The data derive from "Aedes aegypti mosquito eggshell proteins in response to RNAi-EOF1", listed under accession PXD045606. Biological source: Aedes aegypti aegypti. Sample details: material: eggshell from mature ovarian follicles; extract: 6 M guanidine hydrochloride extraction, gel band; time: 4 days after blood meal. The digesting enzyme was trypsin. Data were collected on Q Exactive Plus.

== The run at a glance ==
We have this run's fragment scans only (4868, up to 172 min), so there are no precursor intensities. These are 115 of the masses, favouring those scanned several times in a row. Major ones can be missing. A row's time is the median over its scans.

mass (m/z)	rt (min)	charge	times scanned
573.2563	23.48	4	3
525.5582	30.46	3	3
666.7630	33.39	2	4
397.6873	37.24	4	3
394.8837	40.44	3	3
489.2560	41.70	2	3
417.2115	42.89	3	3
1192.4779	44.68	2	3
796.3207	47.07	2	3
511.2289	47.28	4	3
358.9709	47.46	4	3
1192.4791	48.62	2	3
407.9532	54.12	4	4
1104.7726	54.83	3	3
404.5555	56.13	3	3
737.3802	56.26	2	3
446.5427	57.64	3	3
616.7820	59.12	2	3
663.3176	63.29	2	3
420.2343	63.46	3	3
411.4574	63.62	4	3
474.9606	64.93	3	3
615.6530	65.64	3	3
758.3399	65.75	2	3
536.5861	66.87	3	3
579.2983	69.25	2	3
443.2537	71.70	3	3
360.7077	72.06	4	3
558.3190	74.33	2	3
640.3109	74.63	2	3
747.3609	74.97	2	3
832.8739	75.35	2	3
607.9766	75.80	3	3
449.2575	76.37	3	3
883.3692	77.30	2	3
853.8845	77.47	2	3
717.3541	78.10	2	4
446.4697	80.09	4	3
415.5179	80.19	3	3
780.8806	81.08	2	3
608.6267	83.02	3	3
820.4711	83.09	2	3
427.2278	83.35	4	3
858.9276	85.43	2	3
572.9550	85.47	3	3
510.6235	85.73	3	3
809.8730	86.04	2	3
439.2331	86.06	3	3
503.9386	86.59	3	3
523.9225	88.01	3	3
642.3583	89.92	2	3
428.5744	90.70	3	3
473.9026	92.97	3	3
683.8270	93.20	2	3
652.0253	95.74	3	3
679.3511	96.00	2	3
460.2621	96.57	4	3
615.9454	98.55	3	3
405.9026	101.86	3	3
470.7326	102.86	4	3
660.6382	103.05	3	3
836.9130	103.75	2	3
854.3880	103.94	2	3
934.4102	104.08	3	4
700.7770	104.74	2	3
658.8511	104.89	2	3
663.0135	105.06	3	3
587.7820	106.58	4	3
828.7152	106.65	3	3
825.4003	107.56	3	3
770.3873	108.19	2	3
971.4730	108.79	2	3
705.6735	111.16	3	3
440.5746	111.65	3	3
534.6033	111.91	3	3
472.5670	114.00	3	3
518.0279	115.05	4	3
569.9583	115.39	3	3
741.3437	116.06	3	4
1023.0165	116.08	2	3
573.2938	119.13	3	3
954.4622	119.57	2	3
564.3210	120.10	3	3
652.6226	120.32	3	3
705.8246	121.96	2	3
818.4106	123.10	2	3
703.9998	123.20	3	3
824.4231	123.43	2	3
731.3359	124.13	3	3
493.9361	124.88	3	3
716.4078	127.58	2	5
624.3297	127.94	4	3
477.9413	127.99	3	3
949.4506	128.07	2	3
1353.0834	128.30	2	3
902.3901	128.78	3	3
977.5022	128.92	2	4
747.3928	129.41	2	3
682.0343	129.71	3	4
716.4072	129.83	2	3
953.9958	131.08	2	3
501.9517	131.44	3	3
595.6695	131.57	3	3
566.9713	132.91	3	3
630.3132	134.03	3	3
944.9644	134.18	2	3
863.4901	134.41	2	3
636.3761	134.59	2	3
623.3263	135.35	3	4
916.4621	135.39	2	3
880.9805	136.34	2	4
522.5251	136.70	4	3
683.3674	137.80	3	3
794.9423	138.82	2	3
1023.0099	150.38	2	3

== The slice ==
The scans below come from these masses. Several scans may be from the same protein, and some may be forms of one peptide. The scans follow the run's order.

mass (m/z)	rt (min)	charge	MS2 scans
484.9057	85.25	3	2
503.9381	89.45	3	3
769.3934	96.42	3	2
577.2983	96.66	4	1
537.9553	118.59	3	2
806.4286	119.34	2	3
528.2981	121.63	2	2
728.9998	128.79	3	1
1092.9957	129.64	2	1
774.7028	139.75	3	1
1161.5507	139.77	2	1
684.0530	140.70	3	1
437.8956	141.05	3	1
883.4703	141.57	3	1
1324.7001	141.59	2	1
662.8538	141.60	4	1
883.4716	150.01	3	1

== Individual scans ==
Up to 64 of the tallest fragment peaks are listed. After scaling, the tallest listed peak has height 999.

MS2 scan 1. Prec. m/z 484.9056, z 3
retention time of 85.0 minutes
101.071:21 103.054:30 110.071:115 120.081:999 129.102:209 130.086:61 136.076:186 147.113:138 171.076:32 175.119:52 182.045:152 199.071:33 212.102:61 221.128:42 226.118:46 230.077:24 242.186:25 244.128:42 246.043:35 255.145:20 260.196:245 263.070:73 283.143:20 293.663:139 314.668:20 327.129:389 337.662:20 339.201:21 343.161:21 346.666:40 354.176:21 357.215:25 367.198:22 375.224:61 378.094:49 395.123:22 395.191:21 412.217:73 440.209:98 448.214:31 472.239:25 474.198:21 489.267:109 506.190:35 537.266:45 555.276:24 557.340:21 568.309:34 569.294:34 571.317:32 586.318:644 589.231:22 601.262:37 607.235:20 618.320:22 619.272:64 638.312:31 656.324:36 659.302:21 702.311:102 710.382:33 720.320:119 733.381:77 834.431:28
Peak labels:
147.113,y1 +K
260.196,y2 +L
375.224,y3 +D
489.267,y4 +N
586.318,y5 +P
293.663,y5^2+
733.381,y6 +F
367.198,y6^2+
834.431,y7 +T
263.070,b2 +DM(ox)
378.094,b3 +D
506.190,b4 +K
619.272,b5 +L
720.320,b6 +T
129.102,y1-H2O
130.086,y1-NH3
242.186,y2-H2O
357.215,y3-H2O
472.239,y4-NH3
568.309,y5-H2O
569.294,y5-NH3
199.071,b2-CH4SO
555.276,b5-CH4SO
601.262,b5-H2O
656.324,b6-CH4SO
702.311,b6-H2O
212.102,internal PN
230.077,internal ND
244.128,internal DK
327.129,internal PND
343.161,internal NDL
474.198,internal FPND
120.081,imm(F)
Suggested sequence: DM(ox)DKLTFPNDLK (0.99)
Source protein: AAEL005325-PA (AaeL_AAEL005325, Q17AD1)

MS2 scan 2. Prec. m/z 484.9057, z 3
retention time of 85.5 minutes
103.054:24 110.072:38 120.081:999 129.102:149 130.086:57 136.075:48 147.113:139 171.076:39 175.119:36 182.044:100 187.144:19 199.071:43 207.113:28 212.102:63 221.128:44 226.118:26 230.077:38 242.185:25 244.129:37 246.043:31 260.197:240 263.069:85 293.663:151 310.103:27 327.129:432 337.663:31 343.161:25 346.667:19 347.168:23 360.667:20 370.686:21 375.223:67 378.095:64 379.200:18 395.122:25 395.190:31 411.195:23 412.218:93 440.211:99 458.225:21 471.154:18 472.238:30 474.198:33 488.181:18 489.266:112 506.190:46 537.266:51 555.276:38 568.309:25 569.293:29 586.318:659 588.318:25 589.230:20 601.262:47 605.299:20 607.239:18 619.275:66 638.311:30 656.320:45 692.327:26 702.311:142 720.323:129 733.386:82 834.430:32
The same precursor as scan 1. Recurring here: that scan's y1, y2, y3, y4, y5, y5^2+, y6 and y7.
Peak labels:
147.113,y1 +K
260.197,y2 +L
375.223,y3 +D
489.266,y4 +N
586.318,y5 +P
293.663,y5^2+
733.386,y6 +F
834.430,y7 +T
263.069,b2 +DM(ox)
378.095,b3 +D
506.190,b4 +K
619.275,b5 +L
720.323,b6 +T
360.667,b6^2+
129.102,y1-H2O
130.086,y1-NH3
242.185,y2-H2O
472.238,y4-NH3
568.309,y5-H2O
569.293,y5-NH3
199.071,b2-CH4SO
488.181,b4-H2O
555.276,b5-CH4SO
601.262,b5-H2O
656.320,b6-CH4SO
702.311,b6-H2O
692.327,a6
212.102,internal PN
230.077,internal ND
244.129,internal DK
327.129,internal PND
343.161,internal NDL
440.211,internal PNDL
474.198,internal FPND
120.081,imm(F)
Suggested sequence: DM(ox)DKLTFPNDLK (0.99)
Source protein: AAEL005325-PA (AaeL_AAEL005325, Q17AD1)

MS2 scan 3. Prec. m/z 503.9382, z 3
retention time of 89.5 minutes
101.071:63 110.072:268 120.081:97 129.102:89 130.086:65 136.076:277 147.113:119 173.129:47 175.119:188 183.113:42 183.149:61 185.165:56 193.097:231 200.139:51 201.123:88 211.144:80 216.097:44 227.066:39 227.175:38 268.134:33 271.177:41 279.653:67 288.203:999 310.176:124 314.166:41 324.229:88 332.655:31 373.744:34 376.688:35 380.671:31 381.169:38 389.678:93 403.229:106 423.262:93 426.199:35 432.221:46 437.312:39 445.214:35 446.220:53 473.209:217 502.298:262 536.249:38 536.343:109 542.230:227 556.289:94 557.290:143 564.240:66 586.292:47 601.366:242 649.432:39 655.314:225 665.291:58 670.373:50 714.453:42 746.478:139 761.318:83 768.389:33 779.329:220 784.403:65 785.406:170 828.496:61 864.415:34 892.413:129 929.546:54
Peak labels:
175.119,y1 +R
288.203,y2 +I
403.229,y3 +D
502.298,y4 +V
601.366,y5 +V
714.453,y6 +I
828.496,y7 +N
929.546,y8 +T
271.177,y2-NH3
227.066,b2-NH3
426.199,b4-H2O
564.240,b5-NH3
665.291,b6-NH3
332.655,b6-H2O^2+
779.329,b7-NH3
389.678,b7-H2O^2+
892.413,b8-NH3
446.220,b8-H2O^2+
101.071,a1
216.097,a2
173.129,internal SL-CO
183.113,internal SL-H2O
201.123,internal SL
110.072,imm(H)
Suggested sequence: QDSLHTNIVVDIR (0.99)
Source protein: AAEL005325-PA (AaeL_AAEL005325, Q17AD1)

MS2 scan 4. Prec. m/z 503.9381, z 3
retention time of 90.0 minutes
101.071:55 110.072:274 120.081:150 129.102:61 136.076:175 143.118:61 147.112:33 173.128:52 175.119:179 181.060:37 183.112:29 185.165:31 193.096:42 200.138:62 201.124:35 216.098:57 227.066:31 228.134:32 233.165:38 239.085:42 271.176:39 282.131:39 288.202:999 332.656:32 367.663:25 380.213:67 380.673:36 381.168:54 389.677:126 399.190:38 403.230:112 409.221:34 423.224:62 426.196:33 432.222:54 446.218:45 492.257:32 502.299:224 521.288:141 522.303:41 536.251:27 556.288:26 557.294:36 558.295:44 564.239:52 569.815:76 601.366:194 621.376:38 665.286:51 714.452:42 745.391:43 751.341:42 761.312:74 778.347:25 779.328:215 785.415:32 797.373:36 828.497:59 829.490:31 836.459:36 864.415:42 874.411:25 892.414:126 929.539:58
The same precursor as scan 3. Shared peaks include that scan's y1, y2, y3, y4, y5, y6, y7 and y8.
Peak labels:
175.119,y1 +R
288.202,y2 +I
403.230,y3 +D
502.299,y4 +V
601.366,y5 +V
714.452,y6 +I
828.497,y7 +N
929.539,y8 +T
271.176,y2-NH3
227.066,b2-NH3
426.196,b4-H2O
564.239,b5-NH3
282.131,b5-H2O^2+
665.286,b6-NH3
332.656,b6-H2O^2+
778.347,b7-H2O
779.328,b7-NH3
389.677,b7-H2O^2+
892.414,b8-NH3
446.218,b8-H2O^2+
101.071,a1
216.098,a2
173.128,internal SL-CO
183.112,internal SL-H2O
200.138,internal NI-CO
201.124,internal SL
228.134,internal NI
110.072,imm(H)
Suggested sequence: QDSLHTNIVVDIR (0.99)
Source protein: AAEL005325-PA (AaeL_AAEL005325, Q17AD1)

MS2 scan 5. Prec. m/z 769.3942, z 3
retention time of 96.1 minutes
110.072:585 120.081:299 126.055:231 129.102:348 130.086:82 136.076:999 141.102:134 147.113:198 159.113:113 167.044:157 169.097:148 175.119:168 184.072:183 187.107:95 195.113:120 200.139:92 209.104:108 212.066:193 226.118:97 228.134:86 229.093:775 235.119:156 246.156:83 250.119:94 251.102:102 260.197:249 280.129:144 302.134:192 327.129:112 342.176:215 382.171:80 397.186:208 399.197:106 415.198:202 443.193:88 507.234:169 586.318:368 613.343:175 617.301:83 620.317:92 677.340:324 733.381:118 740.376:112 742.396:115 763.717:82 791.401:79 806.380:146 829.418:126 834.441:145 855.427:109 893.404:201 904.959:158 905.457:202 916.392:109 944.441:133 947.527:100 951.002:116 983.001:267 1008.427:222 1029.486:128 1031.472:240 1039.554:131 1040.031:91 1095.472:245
Compared with scan 2, this peptide measures about 853.47 Da heavier. The peaks in common include that scan's y1, y2, y5, y6 and y7.
Peak labels:
147.113,y1 +K
260.197,y2 +L
586.318,y5 +PND
733.381,y6 +F
834.441,y7 +T
947.527,y8 +L
855.427,y14^2+
904.959,y15^2+ +V
983.001,y17^2+ +GV
1039.554,y18^2+ +L
229.093,b2 +NN
342.176,b3 +L
399.197,b4 +G
129.102,y1-H2O
130.086,y1-NH3
951.002,y17-CH4SO^2+
212.066,b2-NH3
382.171,b4-NH3
763.717,parent-NH3^3+
327.129,internal PND
120.081,imm(F)
905.457,y15^2+ 13C
Suggested sequence: NNLGVVEKDM(ox)DKLTFPNDLK (0.99)
Source protein: AAEL005325-PA (AaeL_AAEL005325, Q17AD1)

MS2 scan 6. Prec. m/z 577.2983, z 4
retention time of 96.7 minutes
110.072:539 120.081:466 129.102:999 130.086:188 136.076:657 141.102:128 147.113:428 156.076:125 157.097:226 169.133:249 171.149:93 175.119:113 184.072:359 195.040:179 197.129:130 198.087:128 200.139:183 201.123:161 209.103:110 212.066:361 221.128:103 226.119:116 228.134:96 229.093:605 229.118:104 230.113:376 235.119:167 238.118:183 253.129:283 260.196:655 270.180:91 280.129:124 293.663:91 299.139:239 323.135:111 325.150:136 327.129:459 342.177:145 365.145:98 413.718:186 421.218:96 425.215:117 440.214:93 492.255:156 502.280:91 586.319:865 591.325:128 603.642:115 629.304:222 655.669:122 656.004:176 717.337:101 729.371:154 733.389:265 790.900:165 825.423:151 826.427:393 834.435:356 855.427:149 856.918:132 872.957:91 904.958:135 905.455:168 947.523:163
Same neutral mass as scan 5, in a different charge state. Recurring here: that scan's y1, y2, y5, y6, y7, y8, y14^2+ and y15^2+.
Peak labels:
147.113,y1 +K
260.196,y2 +L
586.319,y5 +PND
293.663,y5^2+
733.389,y6 +F
834.435,y7 +T
947.523,y8 +L
790.900,y13^2+
855.427,y14^2+ +E
904.958,y15^2+ +V
603.642,y15^3+
655.669,y17^3+ +GV
229.093,b2 +NN
342.177,b3 +L
129.102,y1-H2O
130.086,y1-NH3
872.957,y15-CH4SO^2+
212.066,b2-NH3
325.150,b3-NH3
270.180,internal LGV
327.129,internal PND
440.214,internal PNDL
120.081,imm(F)
656.004,y17^3+ 13C
905.455,y15^2+ 13C
Suggested sequence: NNLGVVEKDM(ox)DKLTFPNDLK (0.99)
Source protein: AAEL005325-PA (AaeL_AAEL005325, Q17AD1)

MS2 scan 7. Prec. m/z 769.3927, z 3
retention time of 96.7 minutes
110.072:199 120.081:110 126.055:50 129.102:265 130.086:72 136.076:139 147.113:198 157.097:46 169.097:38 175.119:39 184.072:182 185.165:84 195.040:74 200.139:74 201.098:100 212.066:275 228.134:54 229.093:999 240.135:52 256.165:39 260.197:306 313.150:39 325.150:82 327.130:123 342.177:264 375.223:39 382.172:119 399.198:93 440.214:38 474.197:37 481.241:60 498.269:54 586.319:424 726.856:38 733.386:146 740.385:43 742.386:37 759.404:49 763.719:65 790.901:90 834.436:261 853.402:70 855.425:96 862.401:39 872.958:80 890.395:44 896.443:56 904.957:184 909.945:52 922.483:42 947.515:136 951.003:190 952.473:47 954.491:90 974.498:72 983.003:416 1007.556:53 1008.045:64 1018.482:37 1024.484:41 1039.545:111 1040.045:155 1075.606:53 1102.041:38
Same precursor as scan 5. Shared peaks include scan 5's y5, y6, y7, y8, y14^2+, y15^2+, y17^2+ and y18^2+.
Peak labels:
147.113,y1 +K
260.197,y2 +L
375.223,y3 +D
586.319,y5 +PN
733.386,y6 +F
834.436,y7 +T
947.515,y8 +L
1075.606,y9 +K
726.856,y12^2+ +DM(ox)D
790.901,y13^2+ +K
855.425,y14^2+ +E
904.957,y15^2+ +V
954.491,y16^2+ +V
983.003,y17^2+ +G
1039.545,y18^2+ +L
229.093,b2 +NN
342.177,b3 +L
399.198,b4 +G
498.269,b5 +V
129.102,y1-H2O
130.086,y1-NH3
872.958,y15-CH4SO^2+
896.443,y15-NH3^2+
951.003,y17-CH4SO^2+
974.498,y17-NH3^2+
212.066,b2-NH3
325.150,b3-NH3
382.172,b4-NH3
481.241,b5-NH3
952.473,b9-NH3
201.098,a2
763.719,parent-NH3^3+
157.097,internal GV
200.139,internal NL-CO
228.134,internal NL
256.165,internal GVV
327.130,internal PND
440.214,internal PNDL
474.197,internal FPND
120.081,imm(F)
1040.045,y18^2+ 13C
Suggested sequence: NNLGVVEKDM(ox)DKLTFPNDLK (0.99)
Source protein: AAEL005325-PA (AaeL_AAEL005325, Q17AD1)

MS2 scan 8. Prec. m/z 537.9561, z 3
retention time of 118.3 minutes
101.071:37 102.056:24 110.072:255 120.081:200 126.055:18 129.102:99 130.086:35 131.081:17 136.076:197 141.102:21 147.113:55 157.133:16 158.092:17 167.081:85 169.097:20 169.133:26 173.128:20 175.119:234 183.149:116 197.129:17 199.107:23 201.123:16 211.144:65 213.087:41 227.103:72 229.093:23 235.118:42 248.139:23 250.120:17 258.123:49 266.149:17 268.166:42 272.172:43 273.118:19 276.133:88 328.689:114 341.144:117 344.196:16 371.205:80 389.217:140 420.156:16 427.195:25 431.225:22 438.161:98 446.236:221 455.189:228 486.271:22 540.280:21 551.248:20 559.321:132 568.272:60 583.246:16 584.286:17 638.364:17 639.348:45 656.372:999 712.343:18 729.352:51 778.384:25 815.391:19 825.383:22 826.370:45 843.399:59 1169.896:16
Peak labels:
175.119,y1 +R
446.236,y4 +GVD
559.321,y5 +L
656.372,y6 +P
328.689,y6^2+
276.133,b2 +QF
389.217,b3 +I
486.271,b4 +P
729.352,b6 +EN
843.399,b7 +N
158.092,y1-NH3
273.118,y2-NH3
638.364,y6-H2O
639.348,y6-NH3
258.123,b2-H2O
371.205,b3-H2O
825.383,b7-H2O
826.370,b7-NH3
101.071,a1
248.139,a2
183.149,internal IP-CO
199.107,internal PE-CO
211.144,internal IP
227.103,internal PE
229.093,internal NN
268.166,internal PLG
341.144,internal PEN
455.189,internal PENN
568.272,internal PENNL
102.056,imm(E)
120.081,imm(F)
Suggested sequence: QFIPENNLPLGVDR (0.99)
Source protein: AAEL005325-PA (AaeL_AAEL005325, Q17AD1)

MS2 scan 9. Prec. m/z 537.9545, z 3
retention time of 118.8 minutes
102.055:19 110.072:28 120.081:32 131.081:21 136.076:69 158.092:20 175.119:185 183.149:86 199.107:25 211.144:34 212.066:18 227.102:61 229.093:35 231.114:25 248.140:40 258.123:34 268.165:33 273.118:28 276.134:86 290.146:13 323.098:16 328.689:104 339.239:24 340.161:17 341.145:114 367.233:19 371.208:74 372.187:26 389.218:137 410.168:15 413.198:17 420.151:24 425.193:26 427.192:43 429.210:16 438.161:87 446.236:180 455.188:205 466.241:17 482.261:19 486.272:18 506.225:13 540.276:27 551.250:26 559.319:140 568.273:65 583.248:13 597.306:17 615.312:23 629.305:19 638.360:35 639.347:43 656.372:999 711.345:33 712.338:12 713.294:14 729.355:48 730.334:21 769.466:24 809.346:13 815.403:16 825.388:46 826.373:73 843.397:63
The same precursor as scan 8. Shared peaks include scan 8's b4, b6, b7, y1, y4, y5, y6 and y6^2+.
Peak labels:
175.119,y1 +R
290.146,y2 +D
446.236,y4 +GV
559.319,y5 +L
656.372,y6 +P
328.689,y6^2+
276.134,b2 +QF
389.218,b3 +I
486.272,b4 +P
615.312,b5 +E
729.355,b6 +N
843.397,b7 +N
158.092,y1-NH3
273.118,y2-NH3
429.210,y4-NH3
638.360,y6-H2O
639.347,y6-NH3
258.123,b2-H2O
371.208,b3-H2O
372.187,b3-NH3
597.306,b5-H2O
711.345,b6-H2O
825.388,b7-H2O
826.373,b7-NH3
248.140,a2
815.403,a7
183.149,internal IP-CO
199.107,internal PE-CO
211.144,internal IP
227.102,internal PE
229.093,internal NN
268.165,internal PLG
341.145,internal PEN
367.233,internal PLGV
455.188,internal PENN
482.261,internal PLGVD
568.273,internal PENNL
102.055,imm(E)
120.081,imm(F)
Suggested sequence: QFIPENNLPLGVDR (0.99)
Source protein: AAEL005325-PA (AaeL_AAEL005325, Q17AD1)

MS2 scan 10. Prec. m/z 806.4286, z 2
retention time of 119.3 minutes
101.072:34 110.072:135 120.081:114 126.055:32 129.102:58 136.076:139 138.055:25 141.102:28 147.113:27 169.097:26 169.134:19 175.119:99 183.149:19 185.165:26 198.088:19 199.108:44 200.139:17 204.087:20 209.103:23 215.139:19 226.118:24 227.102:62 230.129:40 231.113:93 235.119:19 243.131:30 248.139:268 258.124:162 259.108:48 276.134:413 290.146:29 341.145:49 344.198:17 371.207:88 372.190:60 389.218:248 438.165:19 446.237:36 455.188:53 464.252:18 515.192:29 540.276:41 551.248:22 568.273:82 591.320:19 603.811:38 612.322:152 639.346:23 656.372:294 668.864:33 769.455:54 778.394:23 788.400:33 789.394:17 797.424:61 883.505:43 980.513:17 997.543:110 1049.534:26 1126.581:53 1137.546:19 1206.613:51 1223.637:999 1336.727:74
Same neutral mass as scan 9, at another charge and at about the same time. Shared peaks include that scan's b2, b3, y1, y2, y4 and y6.
Peak labels:
175.119,y1 +R
290.146,y2 +D
446.237,y4 +GV
656.372,y6 +PL
769.455,y7 +L
883.505,y8 +N
997.543,y9 +N
1126.581,y10 +E
612.322,y11^2+ +P
1336.727,y12 +I
668.864,y12^2+
276.134,b2 +QF
389.218,b3 +I
1223.637,b11
639.346,y6-NH3
980.513,y9-NH3
603.811,y11-NH3^2+
258.124,b2-H2O
259.108,b2-NH3
371.207,b3-H2O
372.190,b3-NH3
1206.613,b11-NH3
101.072,a1
248.139,a2
797.424,parent-H2O^2+
199.108,internal PE-CO
227.102,internal PE
341.145,internal PEN
455.188,internal PENN
568.273,internal PENNL
120.081,imm(F)
Suggested sequence: QFIPENNLPLGVDR (0.99)
Source protein: AAEL005325-PA (AaeL_AAEL005325, Q17AD1)

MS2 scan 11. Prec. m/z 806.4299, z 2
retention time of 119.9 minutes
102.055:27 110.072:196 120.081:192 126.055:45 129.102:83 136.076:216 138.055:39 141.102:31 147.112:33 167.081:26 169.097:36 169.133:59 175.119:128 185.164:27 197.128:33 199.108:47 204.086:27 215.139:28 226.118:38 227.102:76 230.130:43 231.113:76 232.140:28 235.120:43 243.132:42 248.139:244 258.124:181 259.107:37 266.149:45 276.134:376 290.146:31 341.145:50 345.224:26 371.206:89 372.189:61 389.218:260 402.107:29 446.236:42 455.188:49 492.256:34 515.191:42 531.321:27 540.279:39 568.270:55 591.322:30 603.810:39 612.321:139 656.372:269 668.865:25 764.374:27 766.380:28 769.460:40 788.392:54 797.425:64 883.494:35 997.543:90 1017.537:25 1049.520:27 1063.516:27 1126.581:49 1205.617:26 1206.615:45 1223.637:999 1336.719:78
Same neutral mass as scan 8, at another charge, but 2 min later. Shared peaks include scan 8's b2, b3, y1, y4 and y6.
Peak labels:
175.119,y1 +R
290.146,y2 +D
446.236,y4 +GV
656.372,y6 +PL
769.460,y7 +L
883.494,y8 +N
997.543,y9 +N
1126.581,y10 +E
612.321,y11^2+ +P
1336.719,y12 +I
668.865,y12^2+
276.134,b2 +QF
389.218,b3 +I
1223.637,b11
603.810,y11-NH3^2+
258.124,b2-H2O
259.107,b2-NH3
371.206,b3-H2O
372.189,b3-NH3
1206.615,b11-NH3
248.139,a2
797.425,parent-H2O^2+
199.108,internal PE-CO
227.102,internal PE
341.145,internal PEN
455.188,internal PENN
568.270,internal PENNL
102.055,imm(E)
120.081,imm(F)
Suggested sequence: QFIPENNLPLGVDR (0.99)
Source protein: AAEL005325-PA (AaeL_AAEL005325, Q17AD1)

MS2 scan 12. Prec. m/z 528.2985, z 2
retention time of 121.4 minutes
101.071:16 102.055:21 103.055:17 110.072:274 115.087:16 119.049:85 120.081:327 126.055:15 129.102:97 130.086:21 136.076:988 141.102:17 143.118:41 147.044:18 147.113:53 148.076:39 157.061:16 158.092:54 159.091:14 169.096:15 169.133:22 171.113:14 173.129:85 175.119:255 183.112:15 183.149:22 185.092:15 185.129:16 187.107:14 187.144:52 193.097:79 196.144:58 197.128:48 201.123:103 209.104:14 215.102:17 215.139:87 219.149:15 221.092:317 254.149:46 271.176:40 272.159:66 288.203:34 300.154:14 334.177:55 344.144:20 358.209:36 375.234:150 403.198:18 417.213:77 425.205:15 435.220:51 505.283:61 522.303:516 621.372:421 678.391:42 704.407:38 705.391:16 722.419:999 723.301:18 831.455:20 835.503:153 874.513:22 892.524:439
Peak labels:
175.119,y1 +R
288.203,y2 +L
375.234,y3 +S
522.303,y4 +F
621.372,y5 +V
722.419,y6 +T
835.503,y7 +I
892.524,y8 +G
221.092,b2 +YG
334.177,b3 +I
435.220,b4 +T
158.092,y1-NH3
271.176,y2-NH3
358.209,y3-NH3
704.407,y6-H2O
705.391,y6-NH3
874.513,y8-H2O
417.213,b4-H2O
193.097,a2
143.118,internal GI-CO
171.113,internal GI
173.129,internal TV-CO
183.112,internal TV-H2O
187.144,internal IT-CO
197.128,internal IT-H2O
201.123,internal TV
215.139,internal IT
254.149,internal GIT-H2O
272.159,internal GIT
120.081,imm(F)
136.076,imm(Y)
Suggested sequence: YGITVFSLR (0.99)
Source protein: AAEL005325-PA (AaeL_AAEL005325, Q17AD1)

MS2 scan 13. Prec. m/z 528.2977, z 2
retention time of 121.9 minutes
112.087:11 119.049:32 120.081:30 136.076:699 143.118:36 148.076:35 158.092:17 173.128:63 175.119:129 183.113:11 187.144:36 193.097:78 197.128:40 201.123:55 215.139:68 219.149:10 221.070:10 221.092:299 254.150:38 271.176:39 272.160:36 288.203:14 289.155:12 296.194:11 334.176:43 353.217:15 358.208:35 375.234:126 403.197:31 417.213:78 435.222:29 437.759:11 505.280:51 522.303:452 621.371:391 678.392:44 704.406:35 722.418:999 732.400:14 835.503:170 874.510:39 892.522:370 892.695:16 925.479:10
The same precursor as scan 12. Shared peaks include scan 12's y1, y2, y3, y4, y5, y6, y7 and y8.
Peak labels:
175.119,y1 +R
288.203,y2 +L
375.234,y3 +S
522.303,y4 +F
621.371,y5 +V
722.418,y6 +T
835.503,y7 +I
892.522,y8 +G
221.092,b2 +YG
334.176,b3 +I
435.222,b4 +T
158.092,y1-NH3
271.176,y2-NH3
358.208,y3-NH3
505.280,y4-NH3
704.406,y6-H2O
874.510,y8-H2O
437.759,y8-H2O^2+
417.213,b4-H2O
193.097,a2
173.128,internal TV-CO
183.113,internal TV-H2O
187.144,internal IT-CO
197.128,internal IT-H2O
201.123,internal TV
215.139,internal IT
254.150,internal GIT-H2O
272.160,internal GIT
112.087,imm(R-NH3)
120.081,imm(F)
136.076,imm(Y)
Suggested sequence: YGITVFSLR (0.99)
Source protein: AAEL005325-PA (AaeL_AAEL005325, Q17AD1)

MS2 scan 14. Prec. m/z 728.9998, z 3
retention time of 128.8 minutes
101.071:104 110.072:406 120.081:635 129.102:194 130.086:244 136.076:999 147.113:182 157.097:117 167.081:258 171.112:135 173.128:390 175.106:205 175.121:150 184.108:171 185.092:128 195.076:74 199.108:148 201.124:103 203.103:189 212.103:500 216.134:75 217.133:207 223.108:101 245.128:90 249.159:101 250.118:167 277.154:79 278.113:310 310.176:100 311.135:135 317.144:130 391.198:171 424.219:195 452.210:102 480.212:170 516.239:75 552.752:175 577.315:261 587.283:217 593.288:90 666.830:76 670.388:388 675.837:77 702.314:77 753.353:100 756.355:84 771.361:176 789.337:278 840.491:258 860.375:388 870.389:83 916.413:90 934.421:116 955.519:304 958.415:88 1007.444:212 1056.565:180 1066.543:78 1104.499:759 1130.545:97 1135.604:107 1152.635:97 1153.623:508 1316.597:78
Peak labels:
147.113,y1 +K
310.176,y2 +Y
424.219,y3 +N
587.283,y4 +Y
702.314,y5 +D
789.337,y6 +S
860.375,y7 +A
1007.444,y8 +F
1104.499,y9 +P
552.752,y9^2+
203.103,b2 +TT
317.144,b3 +N
480.212,b4 +Y
593.288,b5 +L
756.355,b6 +Y
870.389,b7 +N
129.102,y1-H2O
130.086,y1-NH3
185.092,b2-H2O
175.106,a2
452.210,a4
184.108,internal NP-CO
212.103,internal NP
217.133,internal PF-CO
245.128,internal PF
249.159,internal YL-CO
250.118,internal NY-CO
277.154,internal YL
278.113,internal NY
391.198,internal NYL
120.081,imm(F)
136.076,imm(Y)
Suggested sequence: TTNYLYNPNPFASDYNYK (0.99)
Source protein: AAEL005325-PA (AaeL_AAEL005325, Q17AD1)

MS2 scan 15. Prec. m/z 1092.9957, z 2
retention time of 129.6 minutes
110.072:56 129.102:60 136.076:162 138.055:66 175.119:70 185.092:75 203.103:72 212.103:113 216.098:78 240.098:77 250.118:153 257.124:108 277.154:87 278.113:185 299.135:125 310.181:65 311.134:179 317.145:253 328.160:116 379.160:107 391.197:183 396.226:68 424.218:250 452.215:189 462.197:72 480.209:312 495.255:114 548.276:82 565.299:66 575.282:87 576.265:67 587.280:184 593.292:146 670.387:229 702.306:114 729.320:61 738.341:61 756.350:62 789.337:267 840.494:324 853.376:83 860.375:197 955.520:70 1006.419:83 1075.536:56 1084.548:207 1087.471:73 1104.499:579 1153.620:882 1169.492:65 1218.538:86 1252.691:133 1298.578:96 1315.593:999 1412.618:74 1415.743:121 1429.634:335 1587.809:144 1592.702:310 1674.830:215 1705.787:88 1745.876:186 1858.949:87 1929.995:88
Same neutral mass as scan 14, in a different charge state. Shared peaks include scan 14's b6, y2, y3, y4, y5, y6, y7 and y9.
Peak labels:
310.181,y2 +YK
424.218,y3 +N
587.280,y4 +Y
702.306,y5 +D
789.337,y6 +S
860.375,y7 +A
1104.499,y9 +PF
1218.538,y10 +N
1315.593,y11 +P
1429.634,y12 +N
1592.702,y13 +Y
1705.787,y14 +L
203.103,b2 +TT
317.145,b3 +N
480.209,b4 +Y
593.292,b5 +L
756.350,b6 +Y
129.102,y1-H2O
1087.471,y9-NH3
1298.578,y11-NH3
1412.618,y12-NH3
185.092,b2-H2O
299.135,b3-H2O
462.197,b4-H2O
575.282,b5-H2O
576.265,b5-NH3
738.341,b6-H2O
853.376,b7-NH3
452.215,a4
565.299,a5
212.103,internal NP
216.098,internal TN
250.118,internal NY-CO
277.154,internal YL
278.113,internal NY
379.160,internal TNY
391.197,internal NYL
136.076,imm(Y)
Suggested sequence: TTNYLYNPNPFASDYNYK (0.99)
Source protein: AAEL005325-PA (AaeL_AAEL005325, Q17AD1)

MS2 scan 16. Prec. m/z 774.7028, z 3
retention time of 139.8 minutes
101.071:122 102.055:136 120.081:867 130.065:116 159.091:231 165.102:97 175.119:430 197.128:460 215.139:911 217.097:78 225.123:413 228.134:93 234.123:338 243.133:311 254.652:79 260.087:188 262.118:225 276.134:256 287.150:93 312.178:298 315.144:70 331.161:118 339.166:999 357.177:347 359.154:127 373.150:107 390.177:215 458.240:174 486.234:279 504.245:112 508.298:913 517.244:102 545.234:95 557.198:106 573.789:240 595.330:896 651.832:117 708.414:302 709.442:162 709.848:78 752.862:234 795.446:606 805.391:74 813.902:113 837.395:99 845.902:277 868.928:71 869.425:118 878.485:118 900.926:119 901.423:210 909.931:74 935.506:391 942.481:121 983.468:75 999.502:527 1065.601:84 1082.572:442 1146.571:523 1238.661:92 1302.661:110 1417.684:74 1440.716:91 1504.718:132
Peak labels:
175.119,y1 +R
312.178,y2 +H
508.298,y4 +PV
254.652,y4^2+
595.330,y5 +S
708.414,y6 +L
795.446,y7 +S
942.481,y8 +M(ox)
999.502,y9 +G
1146.571,y10 +F
573.789,y10^2+
1302.661,y12 +GV
651.832,y12^2+
1417.684,y13 +D
1504.718,y14 +S
752.862,y14^2+
845.902,y15^2+ +W
909.931,y16^2+ +Q
983.468,y17^2+ +F
243.133,b2 +EL
357.177,b3 +N
504.245,b4 +F
878.485,y8-CH4SO
935.506,y9-CH4SO
1082.572,y10-CH4SO
1238.661,y12-CH4SO
1440.716,y14-CH4SO
813.902,y15-CH4SO^2+
837.395,y15-NH3^2+
900.926,y16-H2O^2+
901.423,y16-NH3^2+
225.123,b2-H2O
339.166,b3-H2O
486.234,b4-H2O
102.055,a1
215.139,a2
197.128,internal PV
228.134,internal LN
234.123,internal NF-CO
260.087,internal SDG
262.118,internal NF
276.134,internal FQ
287.150,internal QW-CO
315.144,internal QW
359.154,internal SDGV
390.177,internal NFQ
101.071,imm(Q)
120.081,imm(F)
159.091,imm(W)
Suggested sequence: ELNFQWSDGVFGM(ox)SLSPVHR (0.99)
Source protein: AAEL005325-PA (AaeL_AAEL005325, Q17AD1)

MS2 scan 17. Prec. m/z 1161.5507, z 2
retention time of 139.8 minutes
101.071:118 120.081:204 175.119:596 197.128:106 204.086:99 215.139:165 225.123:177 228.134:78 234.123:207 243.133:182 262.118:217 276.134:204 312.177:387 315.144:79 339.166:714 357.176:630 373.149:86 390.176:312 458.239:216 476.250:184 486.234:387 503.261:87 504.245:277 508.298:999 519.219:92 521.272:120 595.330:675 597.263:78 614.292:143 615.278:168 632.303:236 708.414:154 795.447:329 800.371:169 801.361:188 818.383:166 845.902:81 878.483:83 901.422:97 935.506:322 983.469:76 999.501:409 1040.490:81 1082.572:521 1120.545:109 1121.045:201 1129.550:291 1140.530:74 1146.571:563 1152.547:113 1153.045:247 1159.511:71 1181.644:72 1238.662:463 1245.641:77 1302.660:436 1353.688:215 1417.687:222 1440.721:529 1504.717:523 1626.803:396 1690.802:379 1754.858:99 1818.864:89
The same neutral mass as scan 16, at another charge and at about the same time. Recurring here: that scan's y7, y9, y10, y12, y13, y14, y15^2+ and y17^2+.
Peak labels:
175.119,y1 +R
312.177,y2 +H
508.298,y4 +PV
595.330,y5 +S
708.414,y6 +L
795.447,y7 +S
999.501,y9 +GM(ox)
1146.571,y10 +F
1245.641,y11 +V
1302.660,y12 +G
1417.687,y13 +D
1504.717,y14 +S
1690.802,y15 +W
845.902,y15^2+
1818.864,y16 +Q
983.469,y17^2+ +F
1040.490,y18^2+ +N
243.133,b2 +EL
357.176,b3 +N
504.245,b4 +F
632.303,b5 +Q
818.383,b6 +W
878.483,y8-CH4SO
935.506,y9-CH4SO
1082.572,y10-CH4SO
1129.550,y10-NH3
1181.644,y11-CH4SO
1238.662,y12-CH4SO
1353.688,y13-CH4SO
1440.721,y14-CH4SO
1626.803,y15-CH4SO
1754.858,y16-CH4SO
901.422,y16-NH3^2+
225.123,b2-H2O
339.166,b3-H2O
486.234,b4-H2O
614.292,b5-H2O
615.278,b5-NH3
800.371,b6-H2O
801.361,b6-NH3
1159.511,b10-NH3
215.139,a2
476.250,a4
1152.547,parent-H2O^2+
1153.045,parent-NH3^2+
197.128,internal PV
228.134,internal LN
234.123,internal NF-CO
262.118,internal NF
276.134,internal FQ
315.144,internal QW
390.176,internal NFQ
503.261,internal LNFQ
101.071,imm(Q)
120.081,imm(F)
Suggested sequence: ELNFQWSDGVFGM(ox)SLSPVHR (0.99)
Source protein: AAEL005325-PA (AaeL_AAEL005325, Q17AD1)

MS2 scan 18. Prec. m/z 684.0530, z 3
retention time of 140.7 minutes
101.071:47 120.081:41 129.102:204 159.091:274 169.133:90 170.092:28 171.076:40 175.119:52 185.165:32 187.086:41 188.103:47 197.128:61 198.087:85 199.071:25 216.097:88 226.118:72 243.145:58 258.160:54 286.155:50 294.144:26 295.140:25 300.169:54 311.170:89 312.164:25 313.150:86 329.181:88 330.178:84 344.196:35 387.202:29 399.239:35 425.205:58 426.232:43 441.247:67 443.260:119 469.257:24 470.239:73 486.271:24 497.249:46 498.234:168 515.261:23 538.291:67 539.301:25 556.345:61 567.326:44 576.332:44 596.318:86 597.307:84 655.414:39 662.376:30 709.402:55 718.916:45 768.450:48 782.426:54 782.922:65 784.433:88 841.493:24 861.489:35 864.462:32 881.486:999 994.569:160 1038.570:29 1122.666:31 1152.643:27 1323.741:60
Peak labels:
175.119,y1 +R
784.433,y6
881.486,y7 +P
441.247,y7^2+
994.569,y8 +L
1122.666,y9 +K
1323.741,y11 +SN
662.376,y11^2+
718.916,y12^2+ +I
768.450,y13^2+ +V
861.489,y14^2+ +W
216.097,b2 +QS
329.181,b3 +L
515.261,b4 +W
864.462,y7-NH3
198.087,b2-H2O
199.071,b2-NH3
311.170,b3-H2O
497.249,b4-H2O
498.234,b4-NH3
596.318,b5-H2O
597.307,b5-NH3
709.402,b6-H2O
1038.570,b9-H2O
1152.643,b10-NH3
576.332,b10-H2O^2+
101.071,a1
188.103,a2
169.133,internal PV-CO
197.128,internal PV
243.145,internal NK
258.160,internal WV-CO
286.155,internal WV
300.169,internal LW
312.164,internal SNK-H2O
330.178,internal SNK
344.196,internal PVF
387.202,internal SLW
399.239,internal LWV
443.260,internal ISNK
486.271,internal SLWV
120.081,imm(F)
159.091,imm(W)
Suggested sequence: QSLWVISNKLPVFLYSR (0.99)
Source protein: AAEL005325-PA (AaeL_AAEL005325, Q17AD1)

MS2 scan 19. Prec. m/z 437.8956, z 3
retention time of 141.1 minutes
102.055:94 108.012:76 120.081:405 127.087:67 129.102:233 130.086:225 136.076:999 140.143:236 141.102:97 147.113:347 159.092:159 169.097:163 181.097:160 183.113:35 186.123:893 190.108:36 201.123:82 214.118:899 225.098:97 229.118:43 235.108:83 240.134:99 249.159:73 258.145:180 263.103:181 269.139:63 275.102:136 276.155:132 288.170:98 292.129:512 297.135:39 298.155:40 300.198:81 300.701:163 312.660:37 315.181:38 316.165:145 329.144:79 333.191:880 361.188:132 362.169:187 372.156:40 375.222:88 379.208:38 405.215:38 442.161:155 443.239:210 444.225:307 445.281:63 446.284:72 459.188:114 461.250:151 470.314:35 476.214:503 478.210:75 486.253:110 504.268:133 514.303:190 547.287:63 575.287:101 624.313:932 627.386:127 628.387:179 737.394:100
Peak labels:
147.113,y1 +K
333.191,y2 +W
461.250,y3 +Q
624.313,y4 +Y
312.660,y4^2+
737.394,y5 +I
214.118,b2 +NV
361.188,b3 +F
476.214,b4 +D
575.287,b5 +V
129.102,y1-H2O
130.086,y1-NH3
315.181,y2-H2O
316.165,y2-NH3
443.239,y3-H2O
444.225,y3-NH3
459.188,b4-NH3
186.123,a2
547.287,a5
235.108,internal FD-CO
263.103,internal FD
292.129,internal YQ
362.169,internal VFD
405.215,internal IYQ
478.210,internal YQW
120.081,imm(F)
136.076,imm(Y)
159.092,imm(W)
Suggested sequence: NVFDVIYQWK (0.99)
Source protein: AAEL005325-PA (AaeL_AAEL005325, Q17AD1)

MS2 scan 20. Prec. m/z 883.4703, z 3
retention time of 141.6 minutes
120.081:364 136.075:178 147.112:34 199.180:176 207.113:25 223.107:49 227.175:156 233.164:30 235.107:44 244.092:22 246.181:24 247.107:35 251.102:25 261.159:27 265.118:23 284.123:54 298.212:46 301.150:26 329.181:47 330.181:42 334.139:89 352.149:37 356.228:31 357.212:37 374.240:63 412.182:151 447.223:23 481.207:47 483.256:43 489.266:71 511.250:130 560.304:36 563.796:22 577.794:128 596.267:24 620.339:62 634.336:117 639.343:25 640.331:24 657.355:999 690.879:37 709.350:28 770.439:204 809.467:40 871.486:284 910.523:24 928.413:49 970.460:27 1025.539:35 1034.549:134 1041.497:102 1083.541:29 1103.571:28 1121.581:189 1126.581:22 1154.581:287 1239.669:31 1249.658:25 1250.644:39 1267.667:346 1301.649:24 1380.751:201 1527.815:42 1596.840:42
Peak labels:
147.112,y1 +K
246.181,y2 +V
374.240,y3 +Q
489.266,y4 +D
560.304,y5 +A
657.355,y6 +P
329.181,y6^2+
770.439,y7 +L
871.486,y8 +T
1034.549,y9 +Y
1121.581,y10 +S
227.175,b2 +IL
298.212,b3 +A
809.467,b7
1025.539,b9 +TD
1154.581,b10 +E
577.794,b10^2+
1267.667,b11 +L
634.336,b11^2+
1380.751,b12 +L
690.879,b12^2+
1527.815,b13 +F
356.228,y3-H2O
357.212,y3-NH3
639.343,y6-H2O
640.331,y6-NH3
1103.571,y10-H2O
1249.658,b11-H2O
1250.644,b11-NH3
1596.840,b14-H2O
199.180,a2
1126.581,a10
1239.669,a11
207.113,internal FS-CO
223.107,internal SY-CO
233.164,internal LF-CO
235.107,internal FS
244.092,internal DQ
247.107,internal YT-H2O
251.102,internal SY
261.159,internal LF
265.118,internal YT
284.123,internal PAD
334.139,internal SYT-H2O
352.149,internal SYT
412.182,internal PADQ
511.250,internal LFSY
120.081,imm(F)
136.075,imm(Y)
Suggested sequence: ILAFNLHTDELLFSYTLPADQVK (0.99)
Source protein: AAEL005325-PA (AaeL_AAEL005325, Q17AD1)

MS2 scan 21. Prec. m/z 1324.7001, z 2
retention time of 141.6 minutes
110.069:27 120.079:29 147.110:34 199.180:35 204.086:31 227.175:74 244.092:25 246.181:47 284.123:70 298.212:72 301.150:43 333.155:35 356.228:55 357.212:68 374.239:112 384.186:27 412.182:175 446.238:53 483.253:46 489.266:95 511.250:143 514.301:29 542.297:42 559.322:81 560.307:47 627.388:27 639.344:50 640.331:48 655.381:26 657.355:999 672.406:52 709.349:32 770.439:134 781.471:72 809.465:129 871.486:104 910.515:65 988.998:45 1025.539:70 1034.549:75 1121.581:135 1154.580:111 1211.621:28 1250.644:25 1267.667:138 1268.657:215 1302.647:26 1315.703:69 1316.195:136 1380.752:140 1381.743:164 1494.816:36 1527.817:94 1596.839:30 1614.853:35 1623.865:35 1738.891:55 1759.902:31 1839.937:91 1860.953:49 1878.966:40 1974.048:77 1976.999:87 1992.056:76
Same neutral mass as scan 20, in a different charge state and at about the same time. The peaks in common include that scan's y3, y4, y5, y6, y7, y8, y9 and y10.
Peak labels:
147.110,y1 +K
246.181,y2 +V
374.239,y3 +Q
489.266,y4 +D
560.307,y5 +A
657.355,y6 +P
770.439,y7 +L
871.486,y8 +T
1034.549,y9 +Y
1121.581,y10 +S
1268.657,y11 +F
1381.743,y12 +L
1494.816,y13 +L
1623.865,y14 +E
1738.891,y15 +D
1839.937,y16 +T
1976.999,y17 +H
988.998,y17^2+
1211.621,y21^2+
227.175,b2 +IL
298.212,b3 +A
559.322,b5 +FN
672.406,b6 +L
809.465,b7 +H
910.515,b8 +T
1025.539,b9 +D
1154.580,b10 +E
1267.667,b11 +L
1380.752,b12 +L
1527.817,b13 +F
1614.853,b14 +S
1878.966,b16 +YT
1992.056,b17 +L
356.228,y3-H2O
357.212,y3-NH3
639.344,y6-H2O
640.331,y6-NH3
542.297,b5-NH3
655.381,b6-NH3
1250.644,b11-NH3
1596.839,b14-H2O
1759.902,b15-H2O
1860.953,b16-H2O
1974.048,b17-H2O
199.180,a2
781.471,a7
1315.703,parent-H2O^2+
1316.195,parent-NH3^2+
244.092,internal DQ
284.123,internal PAD
333.155,internal AFN
412.182,internal PADQ
446.238,internal LAFN
511.250,internal LFSY
110.069,imm(H)
120.079,imm(F)
Suggested sequence: ILAFNLHTDELLFSYTLPADQVK (0.99)
Source protein: AAEL005325-PA (AaeL_AAEL005325, Q17AD1)

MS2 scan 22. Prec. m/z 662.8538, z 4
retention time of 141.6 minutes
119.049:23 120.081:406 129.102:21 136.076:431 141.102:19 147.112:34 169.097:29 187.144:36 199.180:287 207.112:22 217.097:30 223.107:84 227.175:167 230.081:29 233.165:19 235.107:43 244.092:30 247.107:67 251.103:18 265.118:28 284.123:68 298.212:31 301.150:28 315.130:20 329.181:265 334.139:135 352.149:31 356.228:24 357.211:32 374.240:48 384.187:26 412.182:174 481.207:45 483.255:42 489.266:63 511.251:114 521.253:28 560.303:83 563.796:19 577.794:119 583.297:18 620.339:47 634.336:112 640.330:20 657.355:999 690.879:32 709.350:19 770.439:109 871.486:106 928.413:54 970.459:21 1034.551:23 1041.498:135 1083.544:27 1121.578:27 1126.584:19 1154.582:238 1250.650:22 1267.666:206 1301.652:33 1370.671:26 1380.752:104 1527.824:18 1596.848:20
Same neutral mass as scan 21, in a different charge state and at about the same time. Recurring here: scan 21's y3, y4, y5, y6, y7, y8, y9 and y10.
Peak labels:
147.112,y1 +K
374.240,y3 +QV
489.266,y4 +D
560.303,y5 +A
657.355,y6 +P
329.181,y6^2+
770.439,y7 +L
871.486,y8 +T
1034.551,y9 +Y
1121.578,y10 +S
227.175,b2 +IL
298.212,b3 +A
1154.582,b10
577.794,b10^2+
1267.666,b11 +L
634.336,b11^2+
1380.752,b12 +L
690.879,b12^2+
1527.824,b13 +F
129.102,y1-H2O
356.228,y3-H2O
357.211,y3-NH3
640.330,y6-NH3
1250.650,b11-NH3
1596.848,b14-H2O
199.180,a2
1126.584,a10
141.102,internal PA-CO
169.097,internal PA
207.112,internal FS-CO
217.097,internal FS-H2O
223.107,internal SY-CO
235.107,internal FS
244.092,internal DQ
247.107,internal YT-H2O
251.103,internal SY
265.118,internal YT
284.123,internal PAD
315.130,internal ADQ
334.139,internal SYT-H2O
352.149,internal SYT
412.182,internal PADQ
511.251,internal LFSY
120.081,imm(F)
136.076,imm(Y)
Suggested sequence: ILAFNLHTDELLFSYTLPADQVK (0.99)
Source protein: AAEL005325-PA (AaeL_AAEL005325, Q17AD1)

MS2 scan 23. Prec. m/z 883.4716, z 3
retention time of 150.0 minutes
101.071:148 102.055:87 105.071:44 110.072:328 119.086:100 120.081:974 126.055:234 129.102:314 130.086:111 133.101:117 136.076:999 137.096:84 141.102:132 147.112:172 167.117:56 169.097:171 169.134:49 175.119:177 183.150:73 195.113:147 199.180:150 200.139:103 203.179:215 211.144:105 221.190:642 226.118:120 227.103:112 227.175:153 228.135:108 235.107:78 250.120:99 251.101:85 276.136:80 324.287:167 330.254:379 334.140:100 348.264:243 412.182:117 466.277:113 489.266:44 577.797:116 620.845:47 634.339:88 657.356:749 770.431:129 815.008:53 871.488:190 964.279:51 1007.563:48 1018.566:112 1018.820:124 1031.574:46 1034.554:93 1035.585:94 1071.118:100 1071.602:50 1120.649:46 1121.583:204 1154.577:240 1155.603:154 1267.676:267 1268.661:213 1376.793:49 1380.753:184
Same precursor as scan 20, but 8 min later. Recurring here: that scan's b12, y1, y4, y6, y7, y8, y9 and y10.
Peak labels:
147.112,y1 +K
489.266,y4 +DQV
657.356,y6 +PA
770.431,y7 +L
871.488,y8 +T
1034.554,y9 +Y
1121.583,y10 +S
1268.661,y11 +F
227.175,b2 +IL
1154.577,b10
577.797,b10^2+
1267.676,b11 +L
634.339,b11^2+
1380.753,b12 +L
129.102,y1-H2O
130.086,y1-NH3
199.180,a2
141.102,internal PA-CO
169.097,internal PA
183.150,internal LP-CO
200.139,internal NL-CO
211.144,internal LP
228.135,internal NL
235.107,internal FS
251.101,internal SY
412.182,internal PADQ
101.071,imm(Q)
102.055,imm(E)
110.072,imm(H)
120.081,imm(F)
136.076,imm(Y)
Suggested sequence: ILAFNLHTDELLFSYTLPADQVK (0.99)
Source protein: AAEL005325-PA (AaeL_AAEL005325, Q17AD1)

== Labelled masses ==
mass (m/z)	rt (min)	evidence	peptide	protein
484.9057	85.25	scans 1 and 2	DM(ox)DKLTFPNDLK	AAEL005325-PA (Q17AD1)
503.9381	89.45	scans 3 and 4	QDSLHTNIVVDIR	AAEL005325-PA (Q17AD1)
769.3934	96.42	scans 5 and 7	NNLGVVEKDM(ox)DKLTFPNDLK	AAEL005325-PA (Q17AD1)
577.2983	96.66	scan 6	NNLGVVEKDM(ox)DKLTFPNDLK	AAEL005325-PA (Q17AD1)
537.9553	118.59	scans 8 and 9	QFIPENNLPLGVDR	AAEL005325-PA (Q17AD1)
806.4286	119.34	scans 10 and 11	QFIPENNLPLGVDR	AAEL005325-PA (Q17AD1)
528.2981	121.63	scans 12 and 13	YGITVFSLR	AAEL005325-PA (Q17AD1)
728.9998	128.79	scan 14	TTNYLYNPNPFASDYNYK	AAEL005325-PA (Q17AD1)
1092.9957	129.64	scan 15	TTNYLYNPNPFASDYNYK	AAEL005325-PA (Q17AD1)
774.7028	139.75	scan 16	ELNFQWSDGVFGM(ox)SLSPVHR	AAEL005325-PA (Q17AD1)
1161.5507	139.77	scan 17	ELNFQWSDGVFGM(ox)SLSPVHR	AAEL005325-PA (Q17AD1)
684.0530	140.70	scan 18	QSLWVISNKLPVFLYSR	AAEL005325-PA (Q17AD1)
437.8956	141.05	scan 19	NVFDVIYQWK	AAEL005325-PA (Q17AD1)
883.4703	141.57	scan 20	ILAFNLHTDELLFSYTLPADQVK	AAEL005325-PA (Q17AD1)
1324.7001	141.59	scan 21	ILAFNLHTDELLFSYTLPADQVK	AAEL005325-PA (Q17AD1)
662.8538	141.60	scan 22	ILAFNLHTDELLFSYTLPADQVK	AAEL005325-PA (Q17AD1)
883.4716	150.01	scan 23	ILAFNLHTDELLFSYTLPADQVK	AAEL005325-PA (Q17AD1)

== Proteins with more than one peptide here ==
- Scans 1, 2, 3, 4, 5, 6, 7, 8, 9, 10, 11, 12, 13, 14, 15, 16, 17, 18, 19, 20, 21, 22 and 23: 10 peptides of AAEL005325-PA (AaeL_AAEL005325, Q17AD1). These scans cover residues 81-90, 110-123, 213-248, 265-273, 280-317, 401-420 and 427-443 of its 485 residues.